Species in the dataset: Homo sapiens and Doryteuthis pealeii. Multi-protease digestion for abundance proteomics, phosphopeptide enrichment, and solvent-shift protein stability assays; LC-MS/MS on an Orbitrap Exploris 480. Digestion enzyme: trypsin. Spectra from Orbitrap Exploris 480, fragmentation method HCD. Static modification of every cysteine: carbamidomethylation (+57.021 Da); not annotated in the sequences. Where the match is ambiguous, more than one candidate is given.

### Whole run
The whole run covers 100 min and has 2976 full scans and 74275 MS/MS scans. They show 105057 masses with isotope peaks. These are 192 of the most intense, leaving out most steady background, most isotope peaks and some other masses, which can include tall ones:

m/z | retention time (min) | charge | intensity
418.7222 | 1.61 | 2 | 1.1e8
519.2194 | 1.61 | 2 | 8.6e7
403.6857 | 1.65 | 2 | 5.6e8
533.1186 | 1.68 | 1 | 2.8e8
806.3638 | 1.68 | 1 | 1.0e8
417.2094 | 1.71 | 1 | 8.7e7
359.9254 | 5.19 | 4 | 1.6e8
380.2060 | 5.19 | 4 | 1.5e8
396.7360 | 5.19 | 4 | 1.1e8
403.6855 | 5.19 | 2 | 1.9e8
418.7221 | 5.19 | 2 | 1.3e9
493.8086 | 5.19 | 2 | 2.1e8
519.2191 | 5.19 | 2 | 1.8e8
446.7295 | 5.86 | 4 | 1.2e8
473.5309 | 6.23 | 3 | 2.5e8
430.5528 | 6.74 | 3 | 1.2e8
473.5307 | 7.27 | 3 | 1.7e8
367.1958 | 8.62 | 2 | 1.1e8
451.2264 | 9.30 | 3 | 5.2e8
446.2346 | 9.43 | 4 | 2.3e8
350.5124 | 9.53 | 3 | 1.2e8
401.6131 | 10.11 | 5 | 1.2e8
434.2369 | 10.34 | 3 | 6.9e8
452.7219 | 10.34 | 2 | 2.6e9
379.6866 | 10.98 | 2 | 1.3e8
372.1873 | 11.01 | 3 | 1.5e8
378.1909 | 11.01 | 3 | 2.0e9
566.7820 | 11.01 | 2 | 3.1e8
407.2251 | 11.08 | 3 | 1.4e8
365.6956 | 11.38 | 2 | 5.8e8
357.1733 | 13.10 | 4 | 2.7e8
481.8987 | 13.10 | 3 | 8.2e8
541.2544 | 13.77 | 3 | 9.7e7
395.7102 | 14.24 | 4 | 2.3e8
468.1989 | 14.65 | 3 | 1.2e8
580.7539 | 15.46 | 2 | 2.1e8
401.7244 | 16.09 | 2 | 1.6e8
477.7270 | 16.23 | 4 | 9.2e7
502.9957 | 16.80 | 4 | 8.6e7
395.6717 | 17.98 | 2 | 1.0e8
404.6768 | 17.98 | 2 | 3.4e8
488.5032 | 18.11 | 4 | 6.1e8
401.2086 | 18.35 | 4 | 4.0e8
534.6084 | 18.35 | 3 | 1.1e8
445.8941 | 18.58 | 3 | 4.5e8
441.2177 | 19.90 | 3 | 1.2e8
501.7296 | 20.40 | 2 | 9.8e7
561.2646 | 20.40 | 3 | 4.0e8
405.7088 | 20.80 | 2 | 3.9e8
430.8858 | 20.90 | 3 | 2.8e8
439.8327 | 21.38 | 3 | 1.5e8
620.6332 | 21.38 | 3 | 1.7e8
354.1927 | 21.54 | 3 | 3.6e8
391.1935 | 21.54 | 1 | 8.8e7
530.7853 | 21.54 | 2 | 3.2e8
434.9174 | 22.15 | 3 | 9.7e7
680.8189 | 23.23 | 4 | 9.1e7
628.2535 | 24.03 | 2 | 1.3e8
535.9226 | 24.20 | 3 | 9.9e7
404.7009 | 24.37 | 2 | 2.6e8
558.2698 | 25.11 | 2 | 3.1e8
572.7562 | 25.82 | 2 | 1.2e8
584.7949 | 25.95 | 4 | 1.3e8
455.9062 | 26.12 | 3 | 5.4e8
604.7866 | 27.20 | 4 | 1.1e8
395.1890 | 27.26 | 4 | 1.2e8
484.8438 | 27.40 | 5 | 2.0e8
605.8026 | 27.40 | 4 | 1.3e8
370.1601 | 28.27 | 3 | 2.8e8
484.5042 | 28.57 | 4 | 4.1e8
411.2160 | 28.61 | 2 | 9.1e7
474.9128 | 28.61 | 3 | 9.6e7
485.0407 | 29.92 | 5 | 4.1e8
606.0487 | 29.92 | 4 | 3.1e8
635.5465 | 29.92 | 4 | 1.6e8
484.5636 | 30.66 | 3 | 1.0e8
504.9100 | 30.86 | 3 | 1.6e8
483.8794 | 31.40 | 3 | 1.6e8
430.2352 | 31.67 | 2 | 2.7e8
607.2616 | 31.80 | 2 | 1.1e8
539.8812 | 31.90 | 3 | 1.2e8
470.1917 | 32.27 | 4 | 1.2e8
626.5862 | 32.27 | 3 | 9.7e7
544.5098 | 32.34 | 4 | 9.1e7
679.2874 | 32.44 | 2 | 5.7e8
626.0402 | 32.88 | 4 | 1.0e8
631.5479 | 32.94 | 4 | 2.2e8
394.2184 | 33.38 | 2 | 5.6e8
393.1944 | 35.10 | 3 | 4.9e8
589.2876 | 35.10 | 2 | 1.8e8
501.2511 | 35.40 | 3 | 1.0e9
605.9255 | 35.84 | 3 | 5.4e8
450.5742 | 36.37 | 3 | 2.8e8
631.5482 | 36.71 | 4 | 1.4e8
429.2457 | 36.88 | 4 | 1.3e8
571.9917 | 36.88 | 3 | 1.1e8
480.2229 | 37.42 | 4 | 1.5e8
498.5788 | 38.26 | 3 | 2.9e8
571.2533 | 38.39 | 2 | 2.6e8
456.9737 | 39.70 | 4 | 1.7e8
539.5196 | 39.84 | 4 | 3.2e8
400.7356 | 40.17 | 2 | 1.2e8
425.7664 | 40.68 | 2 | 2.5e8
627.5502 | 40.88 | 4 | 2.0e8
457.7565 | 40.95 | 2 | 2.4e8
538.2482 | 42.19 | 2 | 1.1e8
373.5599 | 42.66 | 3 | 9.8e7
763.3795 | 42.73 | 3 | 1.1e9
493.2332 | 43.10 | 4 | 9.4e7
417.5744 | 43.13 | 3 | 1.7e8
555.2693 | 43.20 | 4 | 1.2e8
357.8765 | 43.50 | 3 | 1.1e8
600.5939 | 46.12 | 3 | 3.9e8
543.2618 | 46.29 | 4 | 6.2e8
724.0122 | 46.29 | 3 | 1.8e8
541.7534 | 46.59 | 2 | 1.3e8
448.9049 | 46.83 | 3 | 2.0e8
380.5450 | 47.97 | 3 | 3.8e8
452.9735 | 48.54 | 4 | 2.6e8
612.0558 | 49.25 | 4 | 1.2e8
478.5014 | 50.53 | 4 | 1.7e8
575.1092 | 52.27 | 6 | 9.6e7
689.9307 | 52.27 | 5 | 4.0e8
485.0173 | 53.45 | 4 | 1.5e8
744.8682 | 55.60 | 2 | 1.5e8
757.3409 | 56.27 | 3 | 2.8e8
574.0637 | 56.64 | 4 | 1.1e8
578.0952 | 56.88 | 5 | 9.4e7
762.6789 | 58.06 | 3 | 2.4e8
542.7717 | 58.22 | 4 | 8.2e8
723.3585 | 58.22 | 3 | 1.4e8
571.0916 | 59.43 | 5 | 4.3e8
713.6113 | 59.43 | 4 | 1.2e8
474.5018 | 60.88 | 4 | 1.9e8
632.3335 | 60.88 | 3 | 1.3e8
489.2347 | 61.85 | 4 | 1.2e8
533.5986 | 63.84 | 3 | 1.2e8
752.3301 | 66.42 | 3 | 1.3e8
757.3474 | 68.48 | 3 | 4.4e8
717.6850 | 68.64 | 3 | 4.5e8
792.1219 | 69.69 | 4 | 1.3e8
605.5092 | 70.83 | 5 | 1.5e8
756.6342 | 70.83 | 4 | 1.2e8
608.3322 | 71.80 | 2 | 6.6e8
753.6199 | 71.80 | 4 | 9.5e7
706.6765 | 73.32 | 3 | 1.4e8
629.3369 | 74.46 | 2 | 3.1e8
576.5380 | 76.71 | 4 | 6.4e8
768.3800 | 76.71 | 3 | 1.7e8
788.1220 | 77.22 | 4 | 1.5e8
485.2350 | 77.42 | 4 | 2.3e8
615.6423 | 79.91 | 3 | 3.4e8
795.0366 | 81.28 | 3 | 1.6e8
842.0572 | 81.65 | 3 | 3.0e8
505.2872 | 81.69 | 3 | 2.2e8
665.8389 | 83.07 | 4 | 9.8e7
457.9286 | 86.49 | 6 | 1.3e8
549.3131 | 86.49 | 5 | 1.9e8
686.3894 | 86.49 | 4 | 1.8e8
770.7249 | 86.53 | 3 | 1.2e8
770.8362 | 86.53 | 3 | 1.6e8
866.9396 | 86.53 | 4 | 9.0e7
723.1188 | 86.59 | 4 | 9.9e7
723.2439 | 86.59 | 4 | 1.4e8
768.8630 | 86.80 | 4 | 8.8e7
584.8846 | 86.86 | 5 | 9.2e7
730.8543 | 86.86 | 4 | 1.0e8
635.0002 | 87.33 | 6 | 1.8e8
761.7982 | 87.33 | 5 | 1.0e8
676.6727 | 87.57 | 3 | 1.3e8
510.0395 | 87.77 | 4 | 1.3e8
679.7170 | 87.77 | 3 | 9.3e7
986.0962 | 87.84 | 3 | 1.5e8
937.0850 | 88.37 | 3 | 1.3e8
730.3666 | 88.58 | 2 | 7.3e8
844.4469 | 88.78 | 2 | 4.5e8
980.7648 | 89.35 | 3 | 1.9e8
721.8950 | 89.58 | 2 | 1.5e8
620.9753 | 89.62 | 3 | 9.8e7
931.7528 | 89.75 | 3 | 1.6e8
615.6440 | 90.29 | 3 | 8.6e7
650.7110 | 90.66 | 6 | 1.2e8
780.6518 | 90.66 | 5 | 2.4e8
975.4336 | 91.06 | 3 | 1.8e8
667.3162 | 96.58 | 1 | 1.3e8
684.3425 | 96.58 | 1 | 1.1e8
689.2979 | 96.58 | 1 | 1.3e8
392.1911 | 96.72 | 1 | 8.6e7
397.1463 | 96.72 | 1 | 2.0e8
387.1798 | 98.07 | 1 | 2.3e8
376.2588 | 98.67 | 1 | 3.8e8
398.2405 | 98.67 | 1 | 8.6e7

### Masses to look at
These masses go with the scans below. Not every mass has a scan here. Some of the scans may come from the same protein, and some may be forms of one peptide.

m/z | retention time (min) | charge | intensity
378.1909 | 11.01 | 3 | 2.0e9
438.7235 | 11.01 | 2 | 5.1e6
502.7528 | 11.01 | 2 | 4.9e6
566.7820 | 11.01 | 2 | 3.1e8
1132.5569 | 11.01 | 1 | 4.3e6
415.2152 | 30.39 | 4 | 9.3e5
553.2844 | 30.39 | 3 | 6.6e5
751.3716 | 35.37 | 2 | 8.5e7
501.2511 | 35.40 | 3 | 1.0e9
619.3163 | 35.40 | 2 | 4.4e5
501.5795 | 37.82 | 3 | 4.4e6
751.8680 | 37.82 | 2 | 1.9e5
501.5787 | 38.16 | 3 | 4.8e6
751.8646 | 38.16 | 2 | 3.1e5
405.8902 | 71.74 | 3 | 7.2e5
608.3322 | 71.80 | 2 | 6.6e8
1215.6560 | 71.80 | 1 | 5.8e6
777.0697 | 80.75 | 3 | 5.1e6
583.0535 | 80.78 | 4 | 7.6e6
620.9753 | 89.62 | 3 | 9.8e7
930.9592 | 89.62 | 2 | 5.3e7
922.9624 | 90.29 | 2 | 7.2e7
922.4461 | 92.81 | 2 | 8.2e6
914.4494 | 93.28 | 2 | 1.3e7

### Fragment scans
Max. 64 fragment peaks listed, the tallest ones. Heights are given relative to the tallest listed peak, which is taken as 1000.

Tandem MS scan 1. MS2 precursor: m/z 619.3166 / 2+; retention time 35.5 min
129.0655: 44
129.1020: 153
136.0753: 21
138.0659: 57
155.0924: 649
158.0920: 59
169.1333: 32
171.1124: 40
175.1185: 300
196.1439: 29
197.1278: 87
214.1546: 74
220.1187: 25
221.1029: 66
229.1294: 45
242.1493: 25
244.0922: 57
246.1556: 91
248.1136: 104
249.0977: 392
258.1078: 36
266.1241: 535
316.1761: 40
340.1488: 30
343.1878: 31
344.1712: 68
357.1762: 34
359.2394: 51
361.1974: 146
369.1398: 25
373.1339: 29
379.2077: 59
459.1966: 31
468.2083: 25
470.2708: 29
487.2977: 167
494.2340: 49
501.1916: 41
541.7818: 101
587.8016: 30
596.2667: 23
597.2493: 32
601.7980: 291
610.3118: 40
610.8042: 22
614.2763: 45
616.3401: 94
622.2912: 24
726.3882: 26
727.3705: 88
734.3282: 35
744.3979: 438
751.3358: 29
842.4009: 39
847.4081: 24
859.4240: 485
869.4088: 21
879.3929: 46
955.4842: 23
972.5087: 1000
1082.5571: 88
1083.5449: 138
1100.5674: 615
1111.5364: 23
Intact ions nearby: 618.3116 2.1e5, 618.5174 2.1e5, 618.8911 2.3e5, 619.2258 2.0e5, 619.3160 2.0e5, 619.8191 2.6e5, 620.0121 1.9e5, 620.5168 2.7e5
Best match: HQIDQEQIAR (prob. 99%)
Protein: 70 kDa neurofilament protein (Q01241, Doryteuthis pealeii)
Fragment assignments: 175.12 (y1 +R), 246.16 (y2 +A), 359.24 (y3 +I), 487.30 (y4 +Q), 616.34 (y5 +E), 744.40 (y6 +Q), 859.42 (y7 +D), 972.51 (y8 +I), 1100.57 (y9 +Q), 266.12 (b2 +HQ), 379.21 (b3 +I), 494.23 (b4 +D), 622.29 (b5 +Q), 751.34 (b6 +E), 879.39 (b7 +Q), 158.09 (y1-NH3), 229.13 (y2-NH3), 470.27 (y4-NH3), 726.39 (y6-H2O), 727.37 (y6-NH3), 842.40 (y7-NH3), 955.48 (y8-NH3), 1082.56 (y9-H2O), 1083.54 (y9-NH3), 541.78 (y9-H2O++), 248.11 (b2-H2O), 249.10 (b2-NH3), 361.20 (b3-H2O), 610.31 (p-H2O++), 610.80 (p-NH3++), 214.15 (internal-QI-CO), 242.15 (internal-QI), 244.09 (internal-DQ), 258.11 (internal-QE), 357.18 (internal-QID), 373.13 (internal-DQE), 501.19 (internal-DQEQ)

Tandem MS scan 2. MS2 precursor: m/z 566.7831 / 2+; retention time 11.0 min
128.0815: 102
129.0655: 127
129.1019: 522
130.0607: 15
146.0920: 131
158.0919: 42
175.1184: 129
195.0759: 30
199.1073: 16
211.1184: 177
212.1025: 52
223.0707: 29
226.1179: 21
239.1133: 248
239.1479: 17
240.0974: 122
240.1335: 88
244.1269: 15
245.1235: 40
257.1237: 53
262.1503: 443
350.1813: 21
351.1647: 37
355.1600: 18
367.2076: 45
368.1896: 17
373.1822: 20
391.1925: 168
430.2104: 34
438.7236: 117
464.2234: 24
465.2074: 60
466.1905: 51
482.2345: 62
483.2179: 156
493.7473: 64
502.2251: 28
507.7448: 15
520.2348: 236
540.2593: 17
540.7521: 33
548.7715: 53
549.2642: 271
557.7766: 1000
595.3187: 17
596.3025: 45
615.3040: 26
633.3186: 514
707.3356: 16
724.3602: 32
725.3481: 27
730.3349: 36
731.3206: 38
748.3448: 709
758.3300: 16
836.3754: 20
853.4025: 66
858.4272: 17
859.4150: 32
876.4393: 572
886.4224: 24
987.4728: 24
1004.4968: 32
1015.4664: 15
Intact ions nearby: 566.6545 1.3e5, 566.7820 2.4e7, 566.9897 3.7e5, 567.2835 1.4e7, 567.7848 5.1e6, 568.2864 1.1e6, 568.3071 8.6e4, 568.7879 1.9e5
Best match: QQKDLEESR (prob. 99%)
Protein: 70 kDa neurofilament protein (Q01241, Doryteuthis pealeii)
Fragment assignments: 175.12 (y1 +R), 262.15 (y2 +S), 391.19 (y3 +E), 520.23 (y4 +E), 633.32 (y5 +L), 748.34 (y6 +D), 876.44 (y7 +K), 438.72 (y7++), 1004.50 (y8 +Q), 257.12 (b2 +QQ), 158.09 (y1-NH3), 245.12 (y2-NH3), 373.18 (y3-H2O), 502.23 (y4-H2O), 615.30 (y5-H2O), 730.33 (y6-H2O), 731.32 (y6-NH3), 858.43 (y7-H2O), 859.42 (y7-NH3), 430.21 (y7-NH3++), 987.47 (y8-NH3), 493.75 (y8-H2O++), 239.11 (b2-H2O), 240.10 (b2-NH3), 367.21 (b3-H2O), 368.19 (b3-NH3), 482.23 (b4-H2O), 483.22 (b4-NH3), 595.32 (b5-H2O), 596.30 (b5-NH3), 724.36 (b6-H2O), 725.35 (b6-NH3), 853.40 (b7-H2O), 557.78 (p-H2O++), 244.13 (internal-KD)

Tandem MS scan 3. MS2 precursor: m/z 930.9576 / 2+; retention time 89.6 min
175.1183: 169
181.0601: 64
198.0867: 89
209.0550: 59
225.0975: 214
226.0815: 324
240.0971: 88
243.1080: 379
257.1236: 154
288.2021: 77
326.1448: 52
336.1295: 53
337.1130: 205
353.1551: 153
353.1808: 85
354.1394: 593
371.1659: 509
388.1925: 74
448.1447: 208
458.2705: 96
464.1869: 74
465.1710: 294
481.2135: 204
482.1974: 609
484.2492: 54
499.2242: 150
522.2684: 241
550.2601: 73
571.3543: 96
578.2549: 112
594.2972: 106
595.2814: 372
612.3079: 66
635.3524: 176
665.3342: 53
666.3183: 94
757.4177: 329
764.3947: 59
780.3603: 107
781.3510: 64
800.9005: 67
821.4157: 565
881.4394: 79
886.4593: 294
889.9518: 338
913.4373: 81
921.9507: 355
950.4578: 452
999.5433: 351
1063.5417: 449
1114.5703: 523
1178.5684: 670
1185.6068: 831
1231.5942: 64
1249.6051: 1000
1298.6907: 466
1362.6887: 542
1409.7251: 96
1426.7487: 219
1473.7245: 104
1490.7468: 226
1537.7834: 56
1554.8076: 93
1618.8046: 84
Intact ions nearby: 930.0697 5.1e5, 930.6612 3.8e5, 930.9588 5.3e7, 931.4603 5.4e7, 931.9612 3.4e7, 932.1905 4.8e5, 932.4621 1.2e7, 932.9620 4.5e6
Best match: QNQQLADLEGEISM[+15.9949]LR (prob. 99%)
Protein: 70 kDa neurofilament protein (Q01241, Doryteuthis pealeii)
Fragment assignments: 175.12 (y1 +R), 288.20 (y2 +L), 522.27 (y4 +SM[+15.9949]), 635.35 (y5 +I), 764.39 (y6 +E), 821.42 (y7 +G), 950.46 (y8 +E), 1063.54 (y9 +L), 1178.57 (y10 +D), 1249.61 (y11 +A), 1362.69 (y12 +L), 1490.75 (y13 +Q), 1618.80 (y14 +Q), 243.11 (b2 +QN), 371.17 (b3 +Q), 499.22 (b4 +Q), 612.31 (b5 +L), 458.27 (y4-CH4SO), 571.35 (y5-CH4SO), 757.42 (y7-CH4SO), 886.46 (y8-CH4SO), 999.54 (y9-CH4SO), 1114.57 (y10-CH4SO), 1185.61 (y11-CH4SO), 1231.59 (y11-H2O), 1298.69 (y12-CH4SO), 1426.75 (y13-CH4SO), 1473.72 (y13-NH3), 1554.81 (y14-CH4SO), 800.90 (y14-H2O++), 225.10 (b2-H2O), 226.08 (b2-NH3), 353.16 (b3-H2O), 354.14 (b3-NH3), 481.21 (b4-H2O), 482.20 (b4-NH3), 594.30 (b5-H2O), 595.28 (b5-NH3), 665.33 (b6-H2O), 666.32 (b6-NH3), 780.36 (b7-H2O), 781.35 (b7-NH3), 921.95 (p-H2O++), 257.12 (internal-QQ), 484.25 (internal-NQQL)

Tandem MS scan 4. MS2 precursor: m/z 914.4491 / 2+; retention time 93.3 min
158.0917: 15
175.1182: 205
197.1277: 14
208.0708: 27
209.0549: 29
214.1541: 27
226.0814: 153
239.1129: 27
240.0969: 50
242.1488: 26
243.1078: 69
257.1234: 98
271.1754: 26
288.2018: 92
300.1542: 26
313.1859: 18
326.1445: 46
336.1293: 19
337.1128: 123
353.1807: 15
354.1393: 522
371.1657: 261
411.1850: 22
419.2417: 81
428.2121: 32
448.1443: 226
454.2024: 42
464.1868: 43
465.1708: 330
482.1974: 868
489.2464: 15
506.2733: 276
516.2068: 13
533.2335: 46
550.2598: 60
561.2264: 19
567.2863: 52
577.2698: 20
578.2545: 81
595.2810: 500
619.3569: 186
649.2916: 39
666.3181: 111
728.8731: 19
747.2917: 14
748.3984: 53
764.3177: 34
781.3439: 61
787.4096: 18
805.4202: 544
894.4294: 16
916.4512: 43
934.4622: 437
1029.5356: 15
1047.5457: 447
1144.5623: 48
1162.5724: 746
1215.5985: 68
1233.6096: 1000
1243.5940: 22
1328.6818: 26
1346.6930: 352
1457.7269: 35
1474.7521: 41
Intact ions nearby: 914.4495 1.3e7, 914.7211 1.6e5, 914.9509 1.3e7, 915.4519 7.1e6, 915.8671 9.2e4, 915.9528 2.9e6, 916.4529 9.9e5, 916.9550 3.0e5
Best match: [-17.0265]-QNQQLADLEGEISMLR (prob. 99%)
Protein: 70 kDa neurofilament protein (Q01241, Doryteuthis pealeii)
Fragment assignments: 175.12 (y1 +R), 288.20 (y2 +L), 419.24 (y3 +M), 506.27 (y4 +S), 619.36 (y5 +I), 748.40 (y6 +E), 805.42 (y7 +G), 934.46 (y8 +E), 1047.55 (y9 +L), 1162.57 (y10 +D), 1233.61 (y11 +A), 1346.69 (y12 +L), 1474.75 (y13 +Q), 226.08 (b2 +[-17.0265]-QN), 354.14 (b3 +Q), 482.20 (b4 +Q), 595.28 (b5 +L), 666.32 (b6 +A), 781.34 (b7 +D), 894.43 (b8 +L), 158.09 (y1-NH3), 271.18 (y2-NH3), 489.25 (y4-NH3), 787.41 (y7-H2O), 916.45 (y8-H2O), 1029.54 (y9-H2O), 1144.56 (y10-H2O), 1215.60 (y11-H2O), 1328.68 (y12-H2O), 1457.73 (y13-NH3), 728.87 (y13-H2O++), 208.07 (b2-H2O), 209.05 (b2-NH3), 336.13 (b3-H2O), 337.11 (b3-NH3), 464.19 (b4-H2O), 465.17 (b4-NH3), 577.27 (b5-H2O), 578.25 (b5-NH3), 649.29 (b6-NH3), 764.32 (b7-NH3), 326.14 (a3), 454.20 (a4), 567.29 (a5), 214.15 (internal-QL-CO), 242.15 (internal-QL), 243.11 (internal-NQ), 257.12 (internal-QQ), 300.15 (internal-LAD), 313.19 (internal-QLA), 371.17 (internal-NQQ), 428.21 (internal-QLAD)

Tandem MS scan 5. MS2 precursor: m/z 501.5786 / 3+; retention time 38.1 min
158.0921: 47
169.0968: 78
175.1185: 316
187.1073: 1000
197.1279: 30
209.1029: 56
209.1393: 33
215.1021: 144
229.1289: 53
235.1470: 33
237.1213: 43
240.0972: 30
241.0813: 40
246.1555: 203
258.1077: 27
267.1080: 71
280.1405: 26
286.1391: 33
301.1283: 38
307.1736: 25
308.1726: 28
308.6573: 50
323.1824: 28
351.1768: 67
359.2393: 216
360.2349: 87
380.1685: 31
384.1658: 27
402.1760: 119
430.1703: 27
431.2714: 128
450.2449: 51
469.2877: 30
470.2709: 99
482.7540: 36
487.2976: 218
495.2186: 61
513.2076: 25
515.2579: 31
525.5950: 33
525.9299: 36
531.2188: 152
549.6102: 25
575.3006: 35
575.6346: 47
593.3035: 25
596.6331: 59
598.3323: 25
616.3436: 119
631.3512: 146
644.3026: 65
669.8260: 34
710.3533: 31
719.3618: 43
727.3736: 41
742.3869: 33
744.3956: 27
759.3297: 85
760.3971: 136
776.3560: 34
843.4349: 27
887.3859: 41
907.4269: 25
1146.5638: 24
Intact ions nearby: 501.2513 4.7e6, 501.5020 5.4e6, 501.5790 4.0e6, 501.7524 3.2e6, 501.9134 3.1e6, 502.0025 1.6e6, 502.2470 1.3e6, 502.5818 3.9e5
Compared with scan 1, this peptide measures about 265.10 Da heavier. The peaks in common include scan 1's y1, y2, y3, y4, y5 and y6. Moved by the same mass: scan 1's b2 to 531.22 (b4 here), b3 to 644.30 (b5 here), b4 to 759.33 (b6 here), b5 to 887.39 (b7 here).
Best match: TYHQ[+0.9840]IDQEQIAR (prob. 99%)
Protein: 70 kDa neurofilament protein (Q01241, Doryteuthis pealeii)
Fragment assignments: 175.12 (y1 +R), 246.16 (y2 +A), 359.24 (y3 +I), 487.30 (y4 +Q), 616.34 (y5 +E), 744.40 (y6 +Q), 402.18 (b3 +TYH), 531.22 (b4 +Q[+0.9840]), 644.30 (b5 +I), 759.33 (b6 +D), 380.17 (b6++), 887.39 (b7 +Q), 158.09 (y1-NH3), 229.13 (y2-NH3), 469.29 (y4-H2O), 470.27 (y4-NH3), 598.33 (y5-H2O), 727.37 (y6-NH3), 384.17 (b3-H2O), 513.21 (b4-H2O), 237.12 (a2), 430.17 (internal-YHQ[+0.9840]), 495.22 (internal-HQ[+0.9840]ID)

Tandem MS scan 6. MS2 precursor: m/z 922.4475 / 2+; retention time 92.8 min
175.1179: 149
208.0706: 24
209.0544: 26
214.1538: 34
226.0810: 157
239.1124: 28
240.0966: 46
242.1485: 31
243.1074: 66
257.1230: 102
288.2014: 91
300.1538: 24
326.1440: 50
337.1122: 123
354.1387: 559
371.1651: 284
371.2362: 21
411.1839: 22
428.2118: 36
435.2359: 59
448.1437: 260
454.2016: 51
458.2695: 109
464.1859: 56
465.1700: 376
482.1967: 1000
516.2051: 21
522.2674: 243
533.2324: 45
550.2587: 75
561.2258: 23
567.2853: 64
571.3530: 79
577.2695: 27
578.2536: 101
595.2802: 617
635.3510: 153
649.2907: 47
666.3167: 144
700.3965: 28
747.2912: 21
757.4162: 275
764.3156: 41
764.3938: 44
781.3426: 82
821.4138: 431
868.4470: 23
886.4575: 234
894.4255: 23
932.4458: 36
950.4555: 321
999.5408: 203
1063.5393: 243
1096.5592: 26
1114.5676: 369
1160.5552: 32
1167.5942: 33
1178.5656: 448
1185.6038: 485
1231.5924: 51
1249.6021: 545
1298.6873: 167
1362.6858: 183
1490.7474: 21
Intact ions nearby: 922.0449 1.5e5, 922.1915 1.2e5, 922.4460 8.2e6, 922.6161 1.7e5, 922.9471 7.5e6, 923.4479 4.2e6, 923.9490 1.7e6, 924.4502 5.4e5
Compared with scan 4, the neutral mass is about 16.00 Da heavier. The peaks in common include scan 4's b3, b4, b5, b6, b7, b8, y1 and y2. Shifted by that mass: scan 4's y3 to 435.24, y4 to 522.27, y5 to 635.35, y6 to 764.39, y7 to 821.41.
Best match: [-17.0265]-QNQQLADLEGEISM[+15.9949]LR (prob. 99%)
Protein: 70 kDa neurofilament protein (Q01241, Doryteuthis pealeii)
Fragment assignments: 175.12 (y1 +R), 288.20 (y2 +L), 435.24 (y3 +M[+15.9949]), 522.27 (y4 +S), 635.35 (y5 +I), 764.39 (y6 +E), 821.41 (y7 +G), 950.46 (y8 +E), 1063.54 (y9 +L), 1178.57 (y10 +D), 1249.60 (y11 +A), 1362.69 (y12 +L), 1490.75 (y13 +Q), 226.08 (b2 +[-17.0265]-QN), 354.14 (b3 +Q), 482.20 (b4 +Q), 595.28 (b5 +L), 666.32 (b6 +A), 781.34 (b7 +D), 894.43 (b8 +L), 371.24 (y3-CH4SO), 458.27 (y4-CH4SO), 571.35 (y5-CH4SO), 700.40 (y6-CH4SO), 757.42 (y7-CH4SO), 886.46 (y8-CH4SO), 932.45 (y8-H2O), 999.54 (y9-CH4SO), 1114.57 (y10-CH4SO), 1160.56 (y10-H2O), 1185.60 (y11-CH4SO), 1231.59 (y11-H2O), 1298.69 (y12-CH4SO), 208.07 (b2-H2O), 209.05 (b2-NH3), 337.11 (b3-NH3), 464.19 (b4-H2O), 465.17 (b4-NH3), 577.27 (b5-H2O), 578.25 (b5-NH3), 649.29 (b6-NH3), 764.32 (b7-NH3), 326.14 (a3), 454.20 (a4), 567.29 (a5), 214.15 (internal-QL-CO), 242.15 (internal-QL), 243.11 (internal-NQ), 257.12 (internal-QQ), 300.15 (internal-LAD), 371.17 (internal-NQQ), 428.21 (internal-QLAD)

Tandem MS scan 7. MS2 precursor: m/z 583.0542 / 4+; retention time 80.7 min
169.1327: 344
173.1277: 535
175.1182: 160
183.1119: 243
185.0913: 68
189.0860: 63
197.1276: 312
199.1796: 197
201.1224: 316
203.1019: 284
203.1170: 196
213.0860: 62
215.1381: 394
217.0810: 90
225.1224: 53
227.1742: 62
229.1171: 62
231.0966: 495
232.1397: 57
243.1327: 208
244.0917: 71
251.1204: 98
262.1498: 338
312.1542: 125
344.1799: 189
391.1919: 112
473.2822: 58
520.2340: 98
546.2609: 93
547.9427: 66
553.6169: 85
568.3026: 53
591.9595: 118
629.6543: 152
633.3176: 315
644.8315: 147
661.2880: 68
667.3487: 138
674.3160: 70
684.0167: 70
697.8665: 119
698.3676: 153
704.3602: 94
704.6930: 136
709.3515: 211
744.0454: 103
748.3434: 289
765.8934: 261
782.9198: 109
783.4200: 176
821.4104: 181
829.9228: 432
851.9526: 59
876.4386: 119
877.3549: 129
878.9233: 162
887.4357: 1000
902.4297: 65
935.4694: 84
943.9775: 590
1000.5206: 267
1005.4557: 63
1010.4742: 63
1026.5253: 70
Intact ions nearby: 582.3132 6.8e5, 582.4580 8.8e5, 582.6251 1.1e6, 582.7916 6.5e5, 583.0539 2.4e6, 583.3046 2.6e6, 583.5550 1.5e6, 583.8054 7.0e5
Relative to scan 2, this peptide measures about 1196.64 Da heavier. Shared peaks include that scan's y1, y2, y3, y4, y5, y6 and y7.
Best match: VTELIDQLERQQKDLEESR (prob. 99%)
Protein: 70 kDa neurofilament protein (Q01241, Doryteuthis pealeii)
Fragment assignments: 175.12 (y1 +R), 262.15 (y2 +S), 391.19 (y3 +E), 520.23 (y4 +E), 633.32 (y5 +L), 748.34 (y6 +D), 876.44 (y7 +K), 644.83 (y10++ +RQQ), 709.35 (y11++ +E), 765.89 (y12++ +L), 829.92 (y13++ +Q), 553.62 (y13+++), 887.44 (y14++ +D), 591.96 (y14+++), 943.98 (y15++ +I), 629.65 (y15+++), 1000.52 (y16++ +L), 667.35 (y16+++), 744.05 (y18+++ +TE), 201.12 (b2 +VT), 821.41 (y13-NH3++), 878.92 (y14-NH3++), 935.47 (y15-NH3++), 183.11 (b2-H2O), 312.15 (b3-H2O), 782.92 (b13-NH3++), 173.13 (a2), 189.09 (internal-ES-CO), 199.18 (internal-LI-CO), 203.10 (internal-TE-CO), 213.09 (internal-TE-H2O), 215.14 (internal-EL-CO), 217.08 (internal-ES), 225.12 (internal-EL-H2O), 227.17 (internal-LI), 229.12 (internal-ID), 231.10 (internal-TE), 243.13 (internal-EL), 244.09 (internal-DQ), 344.18 (internal-TEL), 783.42 (b13-NH3++ isotope)

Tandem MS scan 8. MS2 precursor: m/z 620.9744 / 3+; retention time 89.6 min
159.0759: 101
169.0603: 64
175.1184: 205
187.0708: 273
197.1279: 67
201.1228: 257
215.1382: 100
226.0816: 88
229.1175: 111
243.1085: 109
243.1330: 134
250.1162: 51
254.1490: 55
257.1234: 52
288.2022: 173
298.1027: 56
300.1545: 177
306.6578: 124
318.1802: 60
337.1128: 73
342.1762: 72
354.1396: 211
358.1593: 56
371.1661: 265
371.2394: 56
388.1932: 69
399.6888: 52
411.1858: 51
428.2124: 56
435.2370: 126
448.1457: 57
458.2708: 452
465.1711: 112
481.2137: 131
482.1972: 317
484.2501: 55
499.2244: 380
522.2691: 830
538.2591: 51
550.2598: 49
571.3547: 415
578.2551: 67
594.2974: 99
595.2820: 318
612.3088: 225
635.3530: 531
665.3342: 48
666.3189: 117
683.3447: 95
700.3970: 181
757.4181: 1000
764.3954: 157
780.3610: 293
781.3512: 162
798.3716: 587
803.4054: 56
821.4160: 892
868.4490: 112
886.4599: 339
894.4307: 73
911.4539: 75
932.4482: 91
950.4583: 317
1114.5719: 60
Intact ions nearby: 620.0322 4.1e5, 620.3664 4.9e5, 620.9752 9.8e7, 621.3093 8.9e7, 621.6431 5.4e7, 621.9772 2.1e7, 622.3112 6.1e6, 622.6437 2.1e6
Same neutral mass as scan 3, in a different charge state and at about the same time. Recurring here: scan 3's b5, y1, y2, y4, y5, y6, y7 and y8.
Best match: QNQQLADLEGEISM[+15.9949]LR (prob. 99%)
Protein: 70 kDa neurofilament protein (Q01241, Doryteuthis pealeii)
Fragment assignments: 175.12 (y1 +R), 288.20 (y2 +L), 435.24 (y3 +M[+15.9949]), 522.27 (y4 +S), 635.35 (y5 +I), 318.18 (y5++), 764.40 (y6 +E), 821.42 (y7 +G), 950.46 (y8 +E), 243.11 (b2 +QN), 371.17 (b3 +Q), 499.22 (b4 +Q), 612.31 (b5 +L), 683.34 (b6 +A), 798.37 (b7 +D), 911.45 (b8 +L), 371.24 (y3-CH4SO), 458.27 (y4-CH4SO), 571.35 (y5-CH4SO), 700.40 (y6-CH4SO), 757.42 (y7-CH4SO), 803.41 (y7-H2O), 886.46 (y8-CH4SO), 932.45 (y8-H2O), 1114.57 (y10-CH4SO), 226.08 (b2-NH3), 354.14 (b3-NH3), 481.21 (b4-H2O), 482.20 (b4-NH3), 594.30 (b5-H2O), 595.28 (b5-NH3), 665.33 (b6-H2O), 666.32 (b6-NH3), 780.36 (b7-H2O), 781.35 (b7-NH3), 894.43 (b8-NH3), 159.08 (internal-AD-CO), 187.07 (internal-AD), 201.12 (internal-IS), 215.14 (internal-LE-CO), 229.12 (internal-DL), 243.13 (internal-LE), 257.12 (internal-QQ), 300.15 (internal-LAD), 358.16 (internal-DLE), 428.21 (internal-QLAD), 484.25 (internal-NQQL)

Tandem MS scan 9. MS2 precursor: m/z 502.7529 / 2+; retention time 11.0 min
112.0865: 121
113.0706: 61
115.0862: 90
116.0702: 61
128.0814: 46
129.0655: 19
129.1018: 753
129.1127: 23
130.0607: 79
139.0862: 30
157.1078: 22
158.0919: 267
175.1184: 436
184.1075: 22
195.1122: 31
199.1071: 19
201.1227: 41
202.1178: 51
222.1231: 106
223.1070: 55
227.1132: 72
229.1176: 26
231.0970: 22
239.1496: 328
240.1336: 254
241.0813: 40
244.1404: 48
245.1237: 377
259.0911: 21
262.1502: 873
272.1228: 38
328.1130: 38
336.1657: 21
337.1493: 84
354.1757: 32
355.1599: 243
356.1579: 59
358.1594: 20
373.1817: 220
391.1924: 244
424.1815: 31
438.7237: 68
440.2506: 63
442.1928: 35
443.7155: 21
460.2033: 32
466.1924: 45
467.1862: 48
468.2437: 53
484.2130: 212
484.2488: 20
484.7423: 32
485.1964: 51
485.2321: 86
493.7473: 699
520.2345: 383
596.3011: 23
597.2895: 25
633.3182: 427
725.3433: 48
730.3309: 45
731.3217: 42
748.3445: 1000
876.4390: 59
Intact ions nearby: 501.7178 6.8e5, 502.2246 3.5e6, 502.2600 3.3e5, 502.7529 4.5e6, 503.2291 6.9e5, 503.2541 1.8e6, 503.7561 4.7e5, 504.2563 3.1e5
Relative to scan 2, the neutral mass is about 128.06 Da lighter. The two peak together, so the shorter may have broken off the longer in the ion source. The peaks in common include scan 2's y1, y2, y3, y4, y5, y6, y7 and y7++.
Best match: QKDLEESR (prob. 99%)
Protein: 70 kDa neurofilament protein (Q01241, Doryteuthis pealeii)
Fragment assignments: 175.12 (y1 +R), 262.15 (y2 +S), 391.19 (y3 +E), 520.23 (y4 +E), 633.32 (y5 +L), 748.34 (y6 +D), 876.44 (y7 +K), 438.72 (y7++), 157.11 (y1-H2O), 158.09 (y1-NH3), 244.14 (y2-H2O), 245.12 (y2-NH3), 373.18 (y3-H2O), 730.33 (y6-H2O), 731.32 (y6-NH3), 239.15 (b2-H2O), 240.13 (b2-NH3), 354.18 (b3-H2O), 355.16 (b3-NH3), 468.24 (b4-NH3), 596.30 (b5-H2O), 597.29 (b5-NH3), 725.34 (b6-H2O), 493.75 (p-H2O++), 201.12 (internal-DL-CO), 229.12 (internal-DL), 231.10 (internal-EE-CO), 241.08 (internal-EE-H2O), 259.09 (internal-EE), 358.16 (internal-DLE), 112.09 (immonium R-NH3), 129.11 (immonium R)

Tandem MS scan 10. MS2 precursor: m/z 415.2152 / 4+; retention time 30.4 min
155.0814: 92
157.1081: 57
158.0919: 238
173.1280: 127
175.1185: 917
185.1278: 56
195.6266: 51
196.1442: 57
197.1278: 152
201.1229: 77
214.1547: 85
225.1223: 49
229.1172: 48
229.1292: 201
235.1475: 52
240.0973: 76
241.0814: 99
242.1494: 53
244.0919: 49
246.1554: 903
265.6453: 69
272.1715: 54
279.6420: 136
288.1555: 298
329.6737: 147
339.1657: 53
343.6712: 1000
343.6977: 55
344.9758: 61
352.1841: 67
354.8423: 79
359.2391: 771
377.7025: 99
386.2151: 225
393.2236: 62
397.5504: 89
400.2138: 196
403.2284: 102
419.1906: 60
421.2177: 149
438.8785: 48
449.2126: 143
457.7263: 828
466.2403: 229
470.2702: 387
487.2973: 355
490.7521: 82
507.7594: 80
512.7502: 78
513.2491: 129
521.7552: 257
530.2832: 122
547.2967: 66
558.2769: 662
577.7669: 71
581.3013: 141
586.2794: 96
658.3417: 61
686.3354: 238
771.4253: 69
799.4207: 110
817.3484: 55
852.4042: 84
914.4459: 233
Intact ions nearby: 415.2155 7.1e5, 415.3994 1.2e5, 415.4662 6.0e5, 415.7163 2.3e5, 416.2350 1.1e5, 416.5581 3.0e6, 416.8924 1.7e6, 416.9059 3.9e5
Relative to scan 1, the neutral mass is about 420.21 Da heavier. Shared peaks include scan 1's y1, y2, y3 and y4. Moved by the same mass: that scan's b2 to 686.34 (b5 here), b3 to 799.42 (b6 here), b4 to 914.45 (b7 here).
Best match: RTYHQIDQEQIAR (prob. 99%)
Protein: 70 kDa neurofilament protein (Q01241, Doryteuthis pealeii)
Fragment assignments: 175.12 (y1 +R), 246.16 (y2 +A), 359.24 (y3 +I), 487.30 (y4 +Q), 421.22 (b3 +RTY), 558.28 (b4 +H), 279.64 (b4++), 686.34 (b5 +Q), 343.67 (b5++), 799.42 (b6 +I), 400.21 (b6++), 914.45 (b7 +D), 457.73 (b7++), 521.76 (b8++ +Q), 586.28 (b9++ +E), 157.11 (y1-H2O), 158.09 (y1-NH3), 229.13 (y2-NH3), 470.27 (y4-NH3), 449.21 (b7-NH3++), 512.75 (b8-H2O++), 577.77 (b9-NH3++), 393.22 (a3), 530.28 (a4), 658.34 (a5), 771.43 (a6), 185.13 (internal-IA), 201.12 (internal-ID-CO), 214.15 (internal-QI-CO), 229.12 (internal-ID), 242.15 (internal-QI), 244.09 (internal-DQ)

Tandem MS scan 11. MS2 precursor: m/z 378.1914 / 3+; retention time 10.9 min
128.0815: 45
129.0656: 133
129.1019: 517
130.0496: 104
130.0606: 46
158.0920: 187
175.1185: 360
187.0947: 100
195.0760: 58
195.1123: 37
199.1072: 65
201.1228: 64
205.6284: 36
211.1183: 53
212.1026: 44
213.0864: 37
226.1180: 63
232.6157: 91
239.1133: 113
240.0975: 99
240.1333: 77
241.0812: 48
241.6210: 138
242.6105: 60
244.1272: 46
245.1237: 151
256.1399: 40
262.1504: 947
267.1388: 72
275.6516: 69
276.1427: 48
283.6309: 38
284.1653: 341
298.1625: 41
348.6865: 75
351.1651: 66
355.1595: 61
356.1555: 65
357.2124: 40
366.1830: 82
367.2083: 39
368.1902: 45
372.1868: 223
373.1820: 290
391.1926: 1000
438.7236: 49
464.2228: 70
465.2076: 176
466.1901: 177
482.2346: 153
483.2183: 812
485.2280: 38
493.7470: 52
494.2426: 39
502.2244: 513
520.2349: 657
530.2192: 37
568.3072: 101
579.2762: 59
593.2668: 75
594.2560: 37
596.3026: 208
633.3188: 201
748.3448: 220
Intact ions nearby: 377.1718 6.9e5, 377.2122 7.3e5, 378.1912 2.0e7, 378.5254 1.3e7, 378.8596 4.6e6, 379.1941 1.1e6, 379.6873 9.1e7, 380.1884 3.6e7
Same neutral mass as scan 2, in a different charge state and at about the same time. Recurring here: that scan's y1, y2, y3, y4, y5, y6 and y7++.
Best match: QQKDLEESR (prob. 99%)
Protein: 70 kDa neurofilament protein (Q01241, Doryteuthis pealeii)
Fragment assignments: 175.12 (y1 +R), 262.15 (y2 +S), 391.19 (y3 +E), 520.23 (y4 +E), 633.32 (y5 +L), 748.34 (y6 +D), 438.72 (y7++ +K), 158.09 (y1-NH3), 245.12 (y2-NH3), 373.18 (y3-H2O), 187.09 (y3-H2O++), 502.22 (y4-H2O), 493.75 (y8-H2O++), 494.24 (y8-NH3++), 239.11 (b2-H2O), 240.10 (b2-NH3), 367.21 (b3-H2O), 368.19 (b3-NH3), 482.23 (b4-H2O), 483.22 (b4-NH3), 241.62 (b4-H2O++), 596.30 (b5-NH3), 298.16 (b5-H2O++), 372.19 (p-H2O+++), 244.13 (internal-KD), 357.21 (internal-KDL)

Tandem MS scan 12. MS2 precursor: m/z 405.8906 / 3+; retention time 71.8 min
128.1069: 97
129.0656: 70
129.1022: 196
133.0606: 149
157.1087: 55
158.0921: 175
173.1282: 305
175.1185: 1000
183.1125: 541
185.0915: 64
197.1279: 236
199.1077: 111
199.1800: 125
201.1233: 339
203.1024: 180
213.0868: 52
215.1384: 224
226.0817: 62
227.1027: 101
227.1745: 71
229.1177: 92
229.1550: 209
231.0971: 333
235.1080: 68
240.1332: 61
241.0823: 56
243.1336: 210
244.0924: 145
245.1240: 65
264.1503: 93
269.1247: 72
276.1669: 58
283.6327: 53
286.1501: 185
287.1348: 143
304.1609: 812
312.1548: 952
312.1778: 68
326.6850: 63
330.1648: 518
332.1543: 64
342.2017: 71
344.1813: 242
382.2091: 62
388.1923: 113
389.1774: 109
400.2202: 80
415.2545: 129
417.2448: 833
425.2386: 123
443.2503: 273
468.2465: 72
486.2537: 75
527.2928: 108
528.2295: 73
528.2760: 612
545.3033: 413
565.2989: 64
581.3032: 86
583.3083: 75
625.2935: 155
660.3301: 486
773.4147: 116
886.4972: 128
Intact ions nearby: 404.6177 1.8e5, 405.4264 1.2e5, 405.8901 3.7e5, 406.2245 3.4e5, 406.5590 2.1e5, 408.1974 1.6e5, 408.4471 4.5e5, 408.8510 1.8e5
Best match: VTELIDQLER (prob. 99%)
Protein: 70 kDa neurofilament protein (Q01241, Doryteuthis pealeii)
Fragment assignments: 175.12 (y1 +R), 304.16 (y2 +E), 417.24 (y3 +L), 545.30 (y4 +Q), 660.33 (y5 +D), 773.41 (y6 +I), 886.50 (y7 +L), 201.12 (b2 +VT), 330.16 (b3 +E), 443.25 (b4 +L), 157.11 (y1-H2O), 158.09 (y1-NH3), 286.15 (y2-H2O), 287.13 (y2-NH3), 527.29 (y4-H2O), 528.28 (y4-NH3), 264.15 (y4-H2O++), 183.11 (b2-H2O), 312.15 (b3-H2O), 425.24 (b4-H2O), 173.13 (a2), 415.25 (a4), 199.18 (internal-LI-CO), 203.10 (internal-TE-CO), 213.09 (internal-TE-H2O), 215.14 (internal-EL-CO), 227.17 (internal-LI), 229.12 (internal-ID), 231.10 (internal-TE), 243.13 (internal-EL), 244.09 (internal-DQ), 342.20 (internal-LID), 344.18 (internal-TEL)

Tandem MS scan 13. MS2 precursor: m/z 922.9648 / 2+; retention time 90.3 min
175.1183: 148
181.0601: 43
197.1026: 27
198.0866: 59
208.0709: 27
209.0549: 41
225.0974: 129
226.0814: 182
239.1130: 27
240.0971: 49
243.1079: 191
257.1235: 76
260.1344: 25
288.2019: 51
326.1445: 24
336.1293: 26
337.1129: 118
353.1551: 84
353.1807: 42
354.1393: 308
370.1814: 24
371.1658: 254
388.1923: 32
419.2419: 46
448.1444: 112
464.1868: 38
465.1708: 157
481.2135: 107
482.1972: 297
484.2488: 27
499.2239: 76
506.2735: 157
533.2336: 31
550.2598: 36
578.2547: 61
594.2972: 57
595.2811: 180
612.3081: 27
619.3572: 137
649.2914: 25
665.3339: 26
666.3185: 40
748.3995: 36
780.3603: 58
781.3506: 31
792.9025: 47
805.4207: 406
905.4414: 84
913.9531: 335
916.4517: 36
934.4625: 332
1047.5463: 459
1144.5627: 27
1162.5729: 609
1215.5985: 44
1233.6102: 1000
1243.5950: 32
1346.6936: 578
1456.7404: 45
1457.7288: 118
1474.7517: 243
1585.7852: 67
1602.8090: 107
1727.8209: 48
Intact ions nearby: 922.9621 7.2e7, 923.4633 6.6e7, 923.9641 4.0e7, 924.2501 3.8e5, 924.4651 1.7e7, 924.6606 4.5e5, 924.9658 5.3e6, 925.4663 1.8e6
Relative to scan 3, this peptide measures about 15.99 Da lighter. The peaks in common include that scan's b2, b3, b4, b5, y1 and y2. Moved by the same mass: that scan's y4 to 506.27, y5 to 619.36, y6 to 748.40, y7 to 805.42, y8 to 934.46.
Best match: QNQQLADLEGEISMLR (prob. 99%)
Protein: 70 kDa neurofilament protein (Q01241, Doryteuthis pealeii)
Fragment assignments: 175.12 (y1 +R), 288.20 (y2 +L), 419.24 (y3 +M), 506.27 (y4 +S), 619.36 (y5 +I), 748.40 (y6 +E), 805.42 (y7 +G), 934.46 (y8 +E), 1047.55 (y9 +L), 1162.57 (y10 +D), 1233.61 (y11 +A), 1346.69 (y12 +L), 1474.75 (y13 +Q), 1602.81 (y14 +Q), 243.11 (b2 +QN), 371.17 (b3 +Q), 499.22 (b4 +Q), 612.31 (b5 +L), 916.45 (y8-H2O), 1144.56 (y10-H2O), 1215.60 (y11-H2O), 1456.74 (y13-H2O), 1457.73 (y13-NH3), 1585.79 (y14-NH3), 792.90 (y14-H2O++), 225.10 (b2-H2O), 226.08 (b2-NH3), 353.16 (b3-H2O), 354.14 (b3-NH3), 481.21 (b4-H2O), 482.20 (b4-NH3), 594.30 (b5-H2O), 595.28 (b5-NH3), 665.33 (b6-H2O), 666.32 (b6-NH3), 780.36 (b7-H2O), 781.35 (b7-NH3), 913.95 (p-H2O++), 257.12 (internal-QQ), 484.25 (internal-NQQL)

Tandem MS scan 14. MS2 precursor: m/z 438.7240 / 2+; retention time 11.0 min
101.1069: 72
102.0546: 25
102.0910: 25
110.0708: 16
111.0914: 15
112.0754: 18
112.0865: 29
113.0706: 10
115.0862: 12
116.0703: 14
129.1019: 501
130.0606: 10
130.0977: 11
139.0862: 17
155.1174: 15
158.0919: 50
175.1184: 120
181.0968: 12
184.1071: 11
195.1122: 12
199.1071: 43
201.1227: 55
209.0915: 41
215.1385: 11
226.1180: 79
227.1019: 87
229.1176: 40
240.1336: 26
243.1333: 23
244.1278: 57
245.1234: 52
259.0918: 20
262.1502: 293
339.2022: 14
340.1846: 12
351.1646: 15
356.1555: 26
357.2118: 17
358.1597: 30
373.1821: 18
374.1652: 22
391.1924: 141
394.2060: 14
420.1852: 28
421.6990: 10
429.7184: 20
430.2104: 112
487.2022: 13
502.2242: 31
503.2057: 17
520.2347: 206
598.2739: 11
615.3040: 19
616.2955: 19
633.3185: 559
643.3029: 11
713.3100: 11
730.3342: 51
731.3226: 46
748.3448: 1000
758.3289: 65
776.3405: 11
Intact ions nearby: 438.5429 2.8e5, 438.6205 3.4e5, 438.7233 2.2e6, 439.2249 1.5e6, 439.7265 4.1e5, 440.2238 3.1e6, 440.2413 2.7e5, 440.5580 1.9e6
Relative to scan 9, the neutral mass is about 128.06 Da lighter. The two peak together, so the shorter may have broken off the longer in the ion source. Shared peaks include that scan's y1, y2, y3, y4, y5 and y6.
Best match: KDLEESR (prob. 99%)
Protein: 70 kDa neurofilament protein (Q01241, Doryteuthis pealeii)
Fragment assignments: 175.12 (y1 +R), 262.15 (y2 +S), 391.19 (y3 +E), 520.23 (y4 +E), 633.32 (y5 +L), 748.34 (y6 +D), 244.13 (b2 +KD), 357.21 (b3 +L), 158.09 (y1-NH3), 245.12 (y2-NH3), 373.18 (y3-H2O), 374.17 (y3-NH3), 502.22 (y4-H2O), 503.21 (y4-NH3), 616.30 (y5-NH3), 730.33 (y6-H2O), 731.32 (y6-NH3), 226.12 (b2-H2O), 227.10 (b2-NH3), 339.20 (b3-H2O), 340.18 (b3-NH3), 598.27 (b5-NH3), 101.11 (a1), 429.72 (p-H2O++), 430.21 (p-NH3++), 201.12 (internal-DL-CO), 215.14 (internal-LE-CO), 229.12 (internal-DL), 243.13 (internal-LE), 259.09 (internal-EE), 358.16 (internal-DLE), 487.20 (internal-DLEE), 102.05 (immonium E), 112.09 (immonium R-NH3)

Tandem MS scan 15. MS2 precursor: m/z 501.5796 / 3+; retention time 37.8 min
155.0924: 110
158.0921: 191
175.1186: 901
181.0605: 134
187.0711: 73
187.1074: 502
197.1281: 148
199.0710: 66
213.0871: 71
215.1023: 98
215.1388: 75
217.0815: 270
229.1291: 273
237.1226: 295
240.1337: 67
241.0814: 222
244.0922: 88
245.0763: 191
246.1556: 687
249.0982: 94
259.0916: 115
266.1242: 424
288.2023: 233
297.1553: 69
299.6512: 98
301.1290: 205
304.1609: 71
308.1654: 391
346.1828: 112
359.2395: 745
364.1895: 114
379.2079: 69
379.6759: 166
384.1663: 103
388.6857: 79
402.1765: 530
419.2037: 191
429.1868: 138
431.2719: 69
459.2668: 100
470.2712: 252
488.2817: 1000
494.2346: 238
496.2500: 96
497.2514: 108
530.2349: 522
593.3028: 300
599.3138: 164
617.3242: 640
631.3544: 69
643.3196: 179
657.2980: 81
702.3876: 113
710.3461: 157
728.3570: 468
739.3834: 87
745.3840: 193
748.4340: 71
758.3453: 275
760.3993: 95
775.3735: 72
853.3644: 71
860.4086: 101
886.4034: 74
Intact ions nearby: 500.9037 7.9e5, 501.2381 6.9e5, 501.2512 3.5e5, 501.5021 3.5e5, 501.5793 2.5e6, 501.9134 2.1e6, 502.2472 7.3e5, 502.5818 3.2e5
The same precursor as scan 5 and at about the same time. A modification may sit on another residue here, which would move the fragments between the two sites. The peaks in common include scan 5's b3, y1, y2 and y3.
Best match: TYHQIDQEQ[+0.9840]IAR (prob. 99%)
Protein: 70 kDa neurofilament protein (Q01241, Doryteuthis pealeii)
Fragment assignments: 175.12 (y1 +R), 246.16 (y2 +A), 359.24 (y3 +I), 488.28 (y4 +Q[+0.9840]), 617.32 (y5 +E), 745.38 (y6 +Q), 860.41 (y7 +D), 402.18 (b3 +TYH), 530.23 (b4 +Q), 643.32 (b5 +I), 758.35 (b6 +D), 379.68 (b6++), 886.40 (b7 +Q), 158.09 (y1-NH3), 229.13 (y2-NH3), 470.27 (y4-H2O), 599.31 (y5-H2O), 728.36 (y6-NH3), 364.19 (y6-H2O++), 384.17 (b3-H2O), 237.12 (a2), 241.08 (internal-EQ[+0.9840]-H2O), 244.09 (internal-DQ), 259.09 (internal-EQ[+0.9840]), 266.12 (internal-HQ), 301.13 (internal-YH), 379.21 (internal-HQI), 429.19 (internal-YHQ), 494.23 (internal-HQID)

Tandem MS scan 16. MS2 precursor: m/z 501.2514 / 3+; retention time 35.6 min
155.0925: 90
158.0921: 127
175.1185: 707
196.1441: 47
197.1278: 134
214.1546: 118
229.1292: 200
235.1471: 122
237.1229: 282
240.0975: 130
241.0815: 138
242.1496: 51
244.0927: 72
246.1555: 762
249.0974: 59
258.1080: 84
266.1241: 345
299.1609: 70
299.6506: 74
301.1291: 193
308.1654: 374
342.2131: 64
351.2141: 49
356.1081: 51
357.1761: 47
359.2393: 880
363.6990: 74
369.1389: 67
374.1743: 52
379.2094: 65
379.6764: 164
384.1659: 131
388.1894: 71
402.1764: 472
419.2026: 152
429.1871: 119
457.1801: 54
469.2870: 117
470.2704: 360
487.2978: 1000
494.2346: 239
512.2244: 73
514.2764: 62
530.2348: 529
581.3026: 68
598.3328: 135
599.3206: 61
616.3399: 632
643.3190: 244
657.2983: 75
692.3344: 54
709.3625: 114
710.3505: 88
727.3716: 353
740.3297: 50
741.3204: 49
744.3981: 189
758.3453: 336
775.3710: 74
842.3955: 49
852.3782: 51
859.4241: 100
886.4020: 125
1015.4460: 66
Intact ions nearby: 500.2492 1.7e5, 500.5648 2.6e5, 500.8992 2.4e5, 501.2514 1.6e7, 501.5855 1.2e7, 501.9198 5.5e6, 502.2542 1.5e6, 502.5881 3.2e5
Against scan 5, the neutral mass is about 0.98 Da lighter. The peaks in common include that scan's b3, y1, y2, y3, y4, y5 and y6. Shifted by that mass, divided by the ion's charge: that scan's b4 to 530.23, b5 to 643.32, b6 to 758.35, b6++ to 379.68, b7 to 886.40.
Best match: TYHQIDQEQIAR (prob. 99%)
Protein: 70 kDa neurofilament protein (Q01241, Doryteuthis pealeii)
Fragment assignments: 175.12 (y1 +R), 246.16 (y2 +A), 359.24 (y3 +I), 487.30 (y4 +Q), 616.34 (y5 +E), 744.40 (y6 +Q), 859.42 (y7 +D), 402.18 (b3 +TYH), 530.23 (b4 +Q), 643.32 (b5 +I), 758.35 (b6 +D), 379.68 (b6++), 886.40 (b7 +Q), 1015.45 (b8 +E), 158.09 (y1-NH3), 229.13 (y2-NH3), 342.21 (y3-NH3), 469.29 (y4-H2O), 470.27 (y4-NH3), 598.33 (y5-H2O), 727.37 (y6-NH3), 363.70 (y6-H2O++), 842.40 (y7-NH3), 692.33 (y11-NH3++), 384.17 (b3-H2O), 512.22 (b4-H2O), 740.33 (b6-H2O), 741.32 (b6-NH3), 237.12 (a2), 214.15 (internal-QI-CO), 240.10 (internal-QE-H2O), 242.15 (internal-QI), 244.09 (internal-DQ), 258.11 (internal-QE), 266.12 (internal-HQ), 301.13 (internal-YH), 357.18 (internal-QID), 379.21 (internal-HQI), 429.19 (internal-YHQ), 494.23 (internal-HQID)

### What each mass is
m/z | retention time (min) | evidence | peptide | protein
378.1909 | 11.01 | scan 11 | QQKDLEESR | 70 kDa neurofilament protein (Q01241)
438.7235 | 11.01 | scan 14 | KDLEESR | 70 kDa neurofilament protein (Q01241)
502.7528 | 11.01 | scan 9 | QKDLEESR | 70 kDa neurofilament protein (Q01241)
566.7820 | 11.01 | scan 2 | QQKDLEESR | 70 kDa neurofilament protein (Q01241)
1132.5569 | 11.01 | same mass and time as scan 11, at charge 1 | QQKDLEESR | 70 kDa neurofilament protein (Q01241)
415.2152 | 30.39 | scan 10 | RTYHQIDQEQIAR | 70 kDa neurofilament protein (Q01241)
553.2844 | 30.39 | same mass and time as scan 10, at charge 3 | RTYHQIDQEQIAR | 70 kDa neurofilament protein (Q01241)
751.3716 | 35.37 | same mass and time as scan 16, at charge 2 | TYHQIDQEQIAR | 70 kDa neurofilament protein (Q01241)
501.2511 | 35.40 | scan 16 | TYHQIDQEQIAR | 70 kDa neurofilament protein (Q01241)
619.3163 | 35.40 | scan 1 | HQIDQEQIAR | 70 kDa neurofilament protein (Q01241)
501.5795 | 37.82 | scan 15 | TYHQIDQEQ[+0.9840]IAR | 70 kDa neurofilament protein (Q01241)
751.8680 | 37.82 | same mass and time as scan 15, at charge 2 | TYHQIDQEQ[+0.9840]IAR | 70 kDa neurofilament protein (Q01241)
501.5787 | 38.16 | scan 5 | TYHQ[+0.9840]IDQEQIAR | 70 kDa neurofilament protein (Q01241)
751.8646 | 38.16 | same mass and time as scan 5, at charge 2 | TYHQ[+0.9840]IDQEQIAR | 70 kDa neurofilament protein (Q01241)
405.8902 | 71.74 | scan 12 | VTELIDQLER | 70 kDa neurofilament protein (Q01241)
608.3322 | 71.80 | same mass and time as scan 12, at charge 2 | VTELIDQLER | 70 kDa neurofilament protein (Q01241)
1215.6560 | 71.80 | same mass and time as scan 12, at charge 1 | VTELIDQLER | 70 kDa neurofilament protein (Q01241)
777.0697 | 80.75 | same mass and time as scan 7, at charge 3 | VTELIDQLERQQKDLEESR | 70 kDa neurofilament protein (Q01241)
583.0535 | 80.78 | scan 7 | VTELIDQLERQQKDLEESR | 70 kDa neurofilament protein (Q01241)
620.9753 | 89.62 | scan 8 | QNQQLADLEGEISM[+15.9949]LR | 70 kDa neurofilament protein (Q01241)
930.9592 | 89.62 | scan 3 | QNQQLADLEGEISM[+15.9949]LR | 70 kDa neurofilament protein (Q01241)
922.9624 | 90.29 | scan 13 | QNQQLADLEGEISMLR | 70 kDa neurofilament protein (Q01241)
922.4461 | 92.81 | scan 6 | [-17.0265]-QNQQLADLEGEISM[+15.9949]LR | 70 kDa neurofilament protein (Q01241)
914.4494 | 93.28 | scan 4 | [-17.0265]-QNQQLADLEGEISMLR | 70 kDa neurofilament protein (Q01241)

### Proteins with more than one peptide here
- Scans 1, 2, 3, 4, 5, 6, 7, 8, 9, 10, 11, 12, 13, 14, 15 and 16: 9 peptides of 70 kDa neurofilament protein (Q01241, Doryteuthis pealeii). These scans cover residues 171-217 of its 615 residues.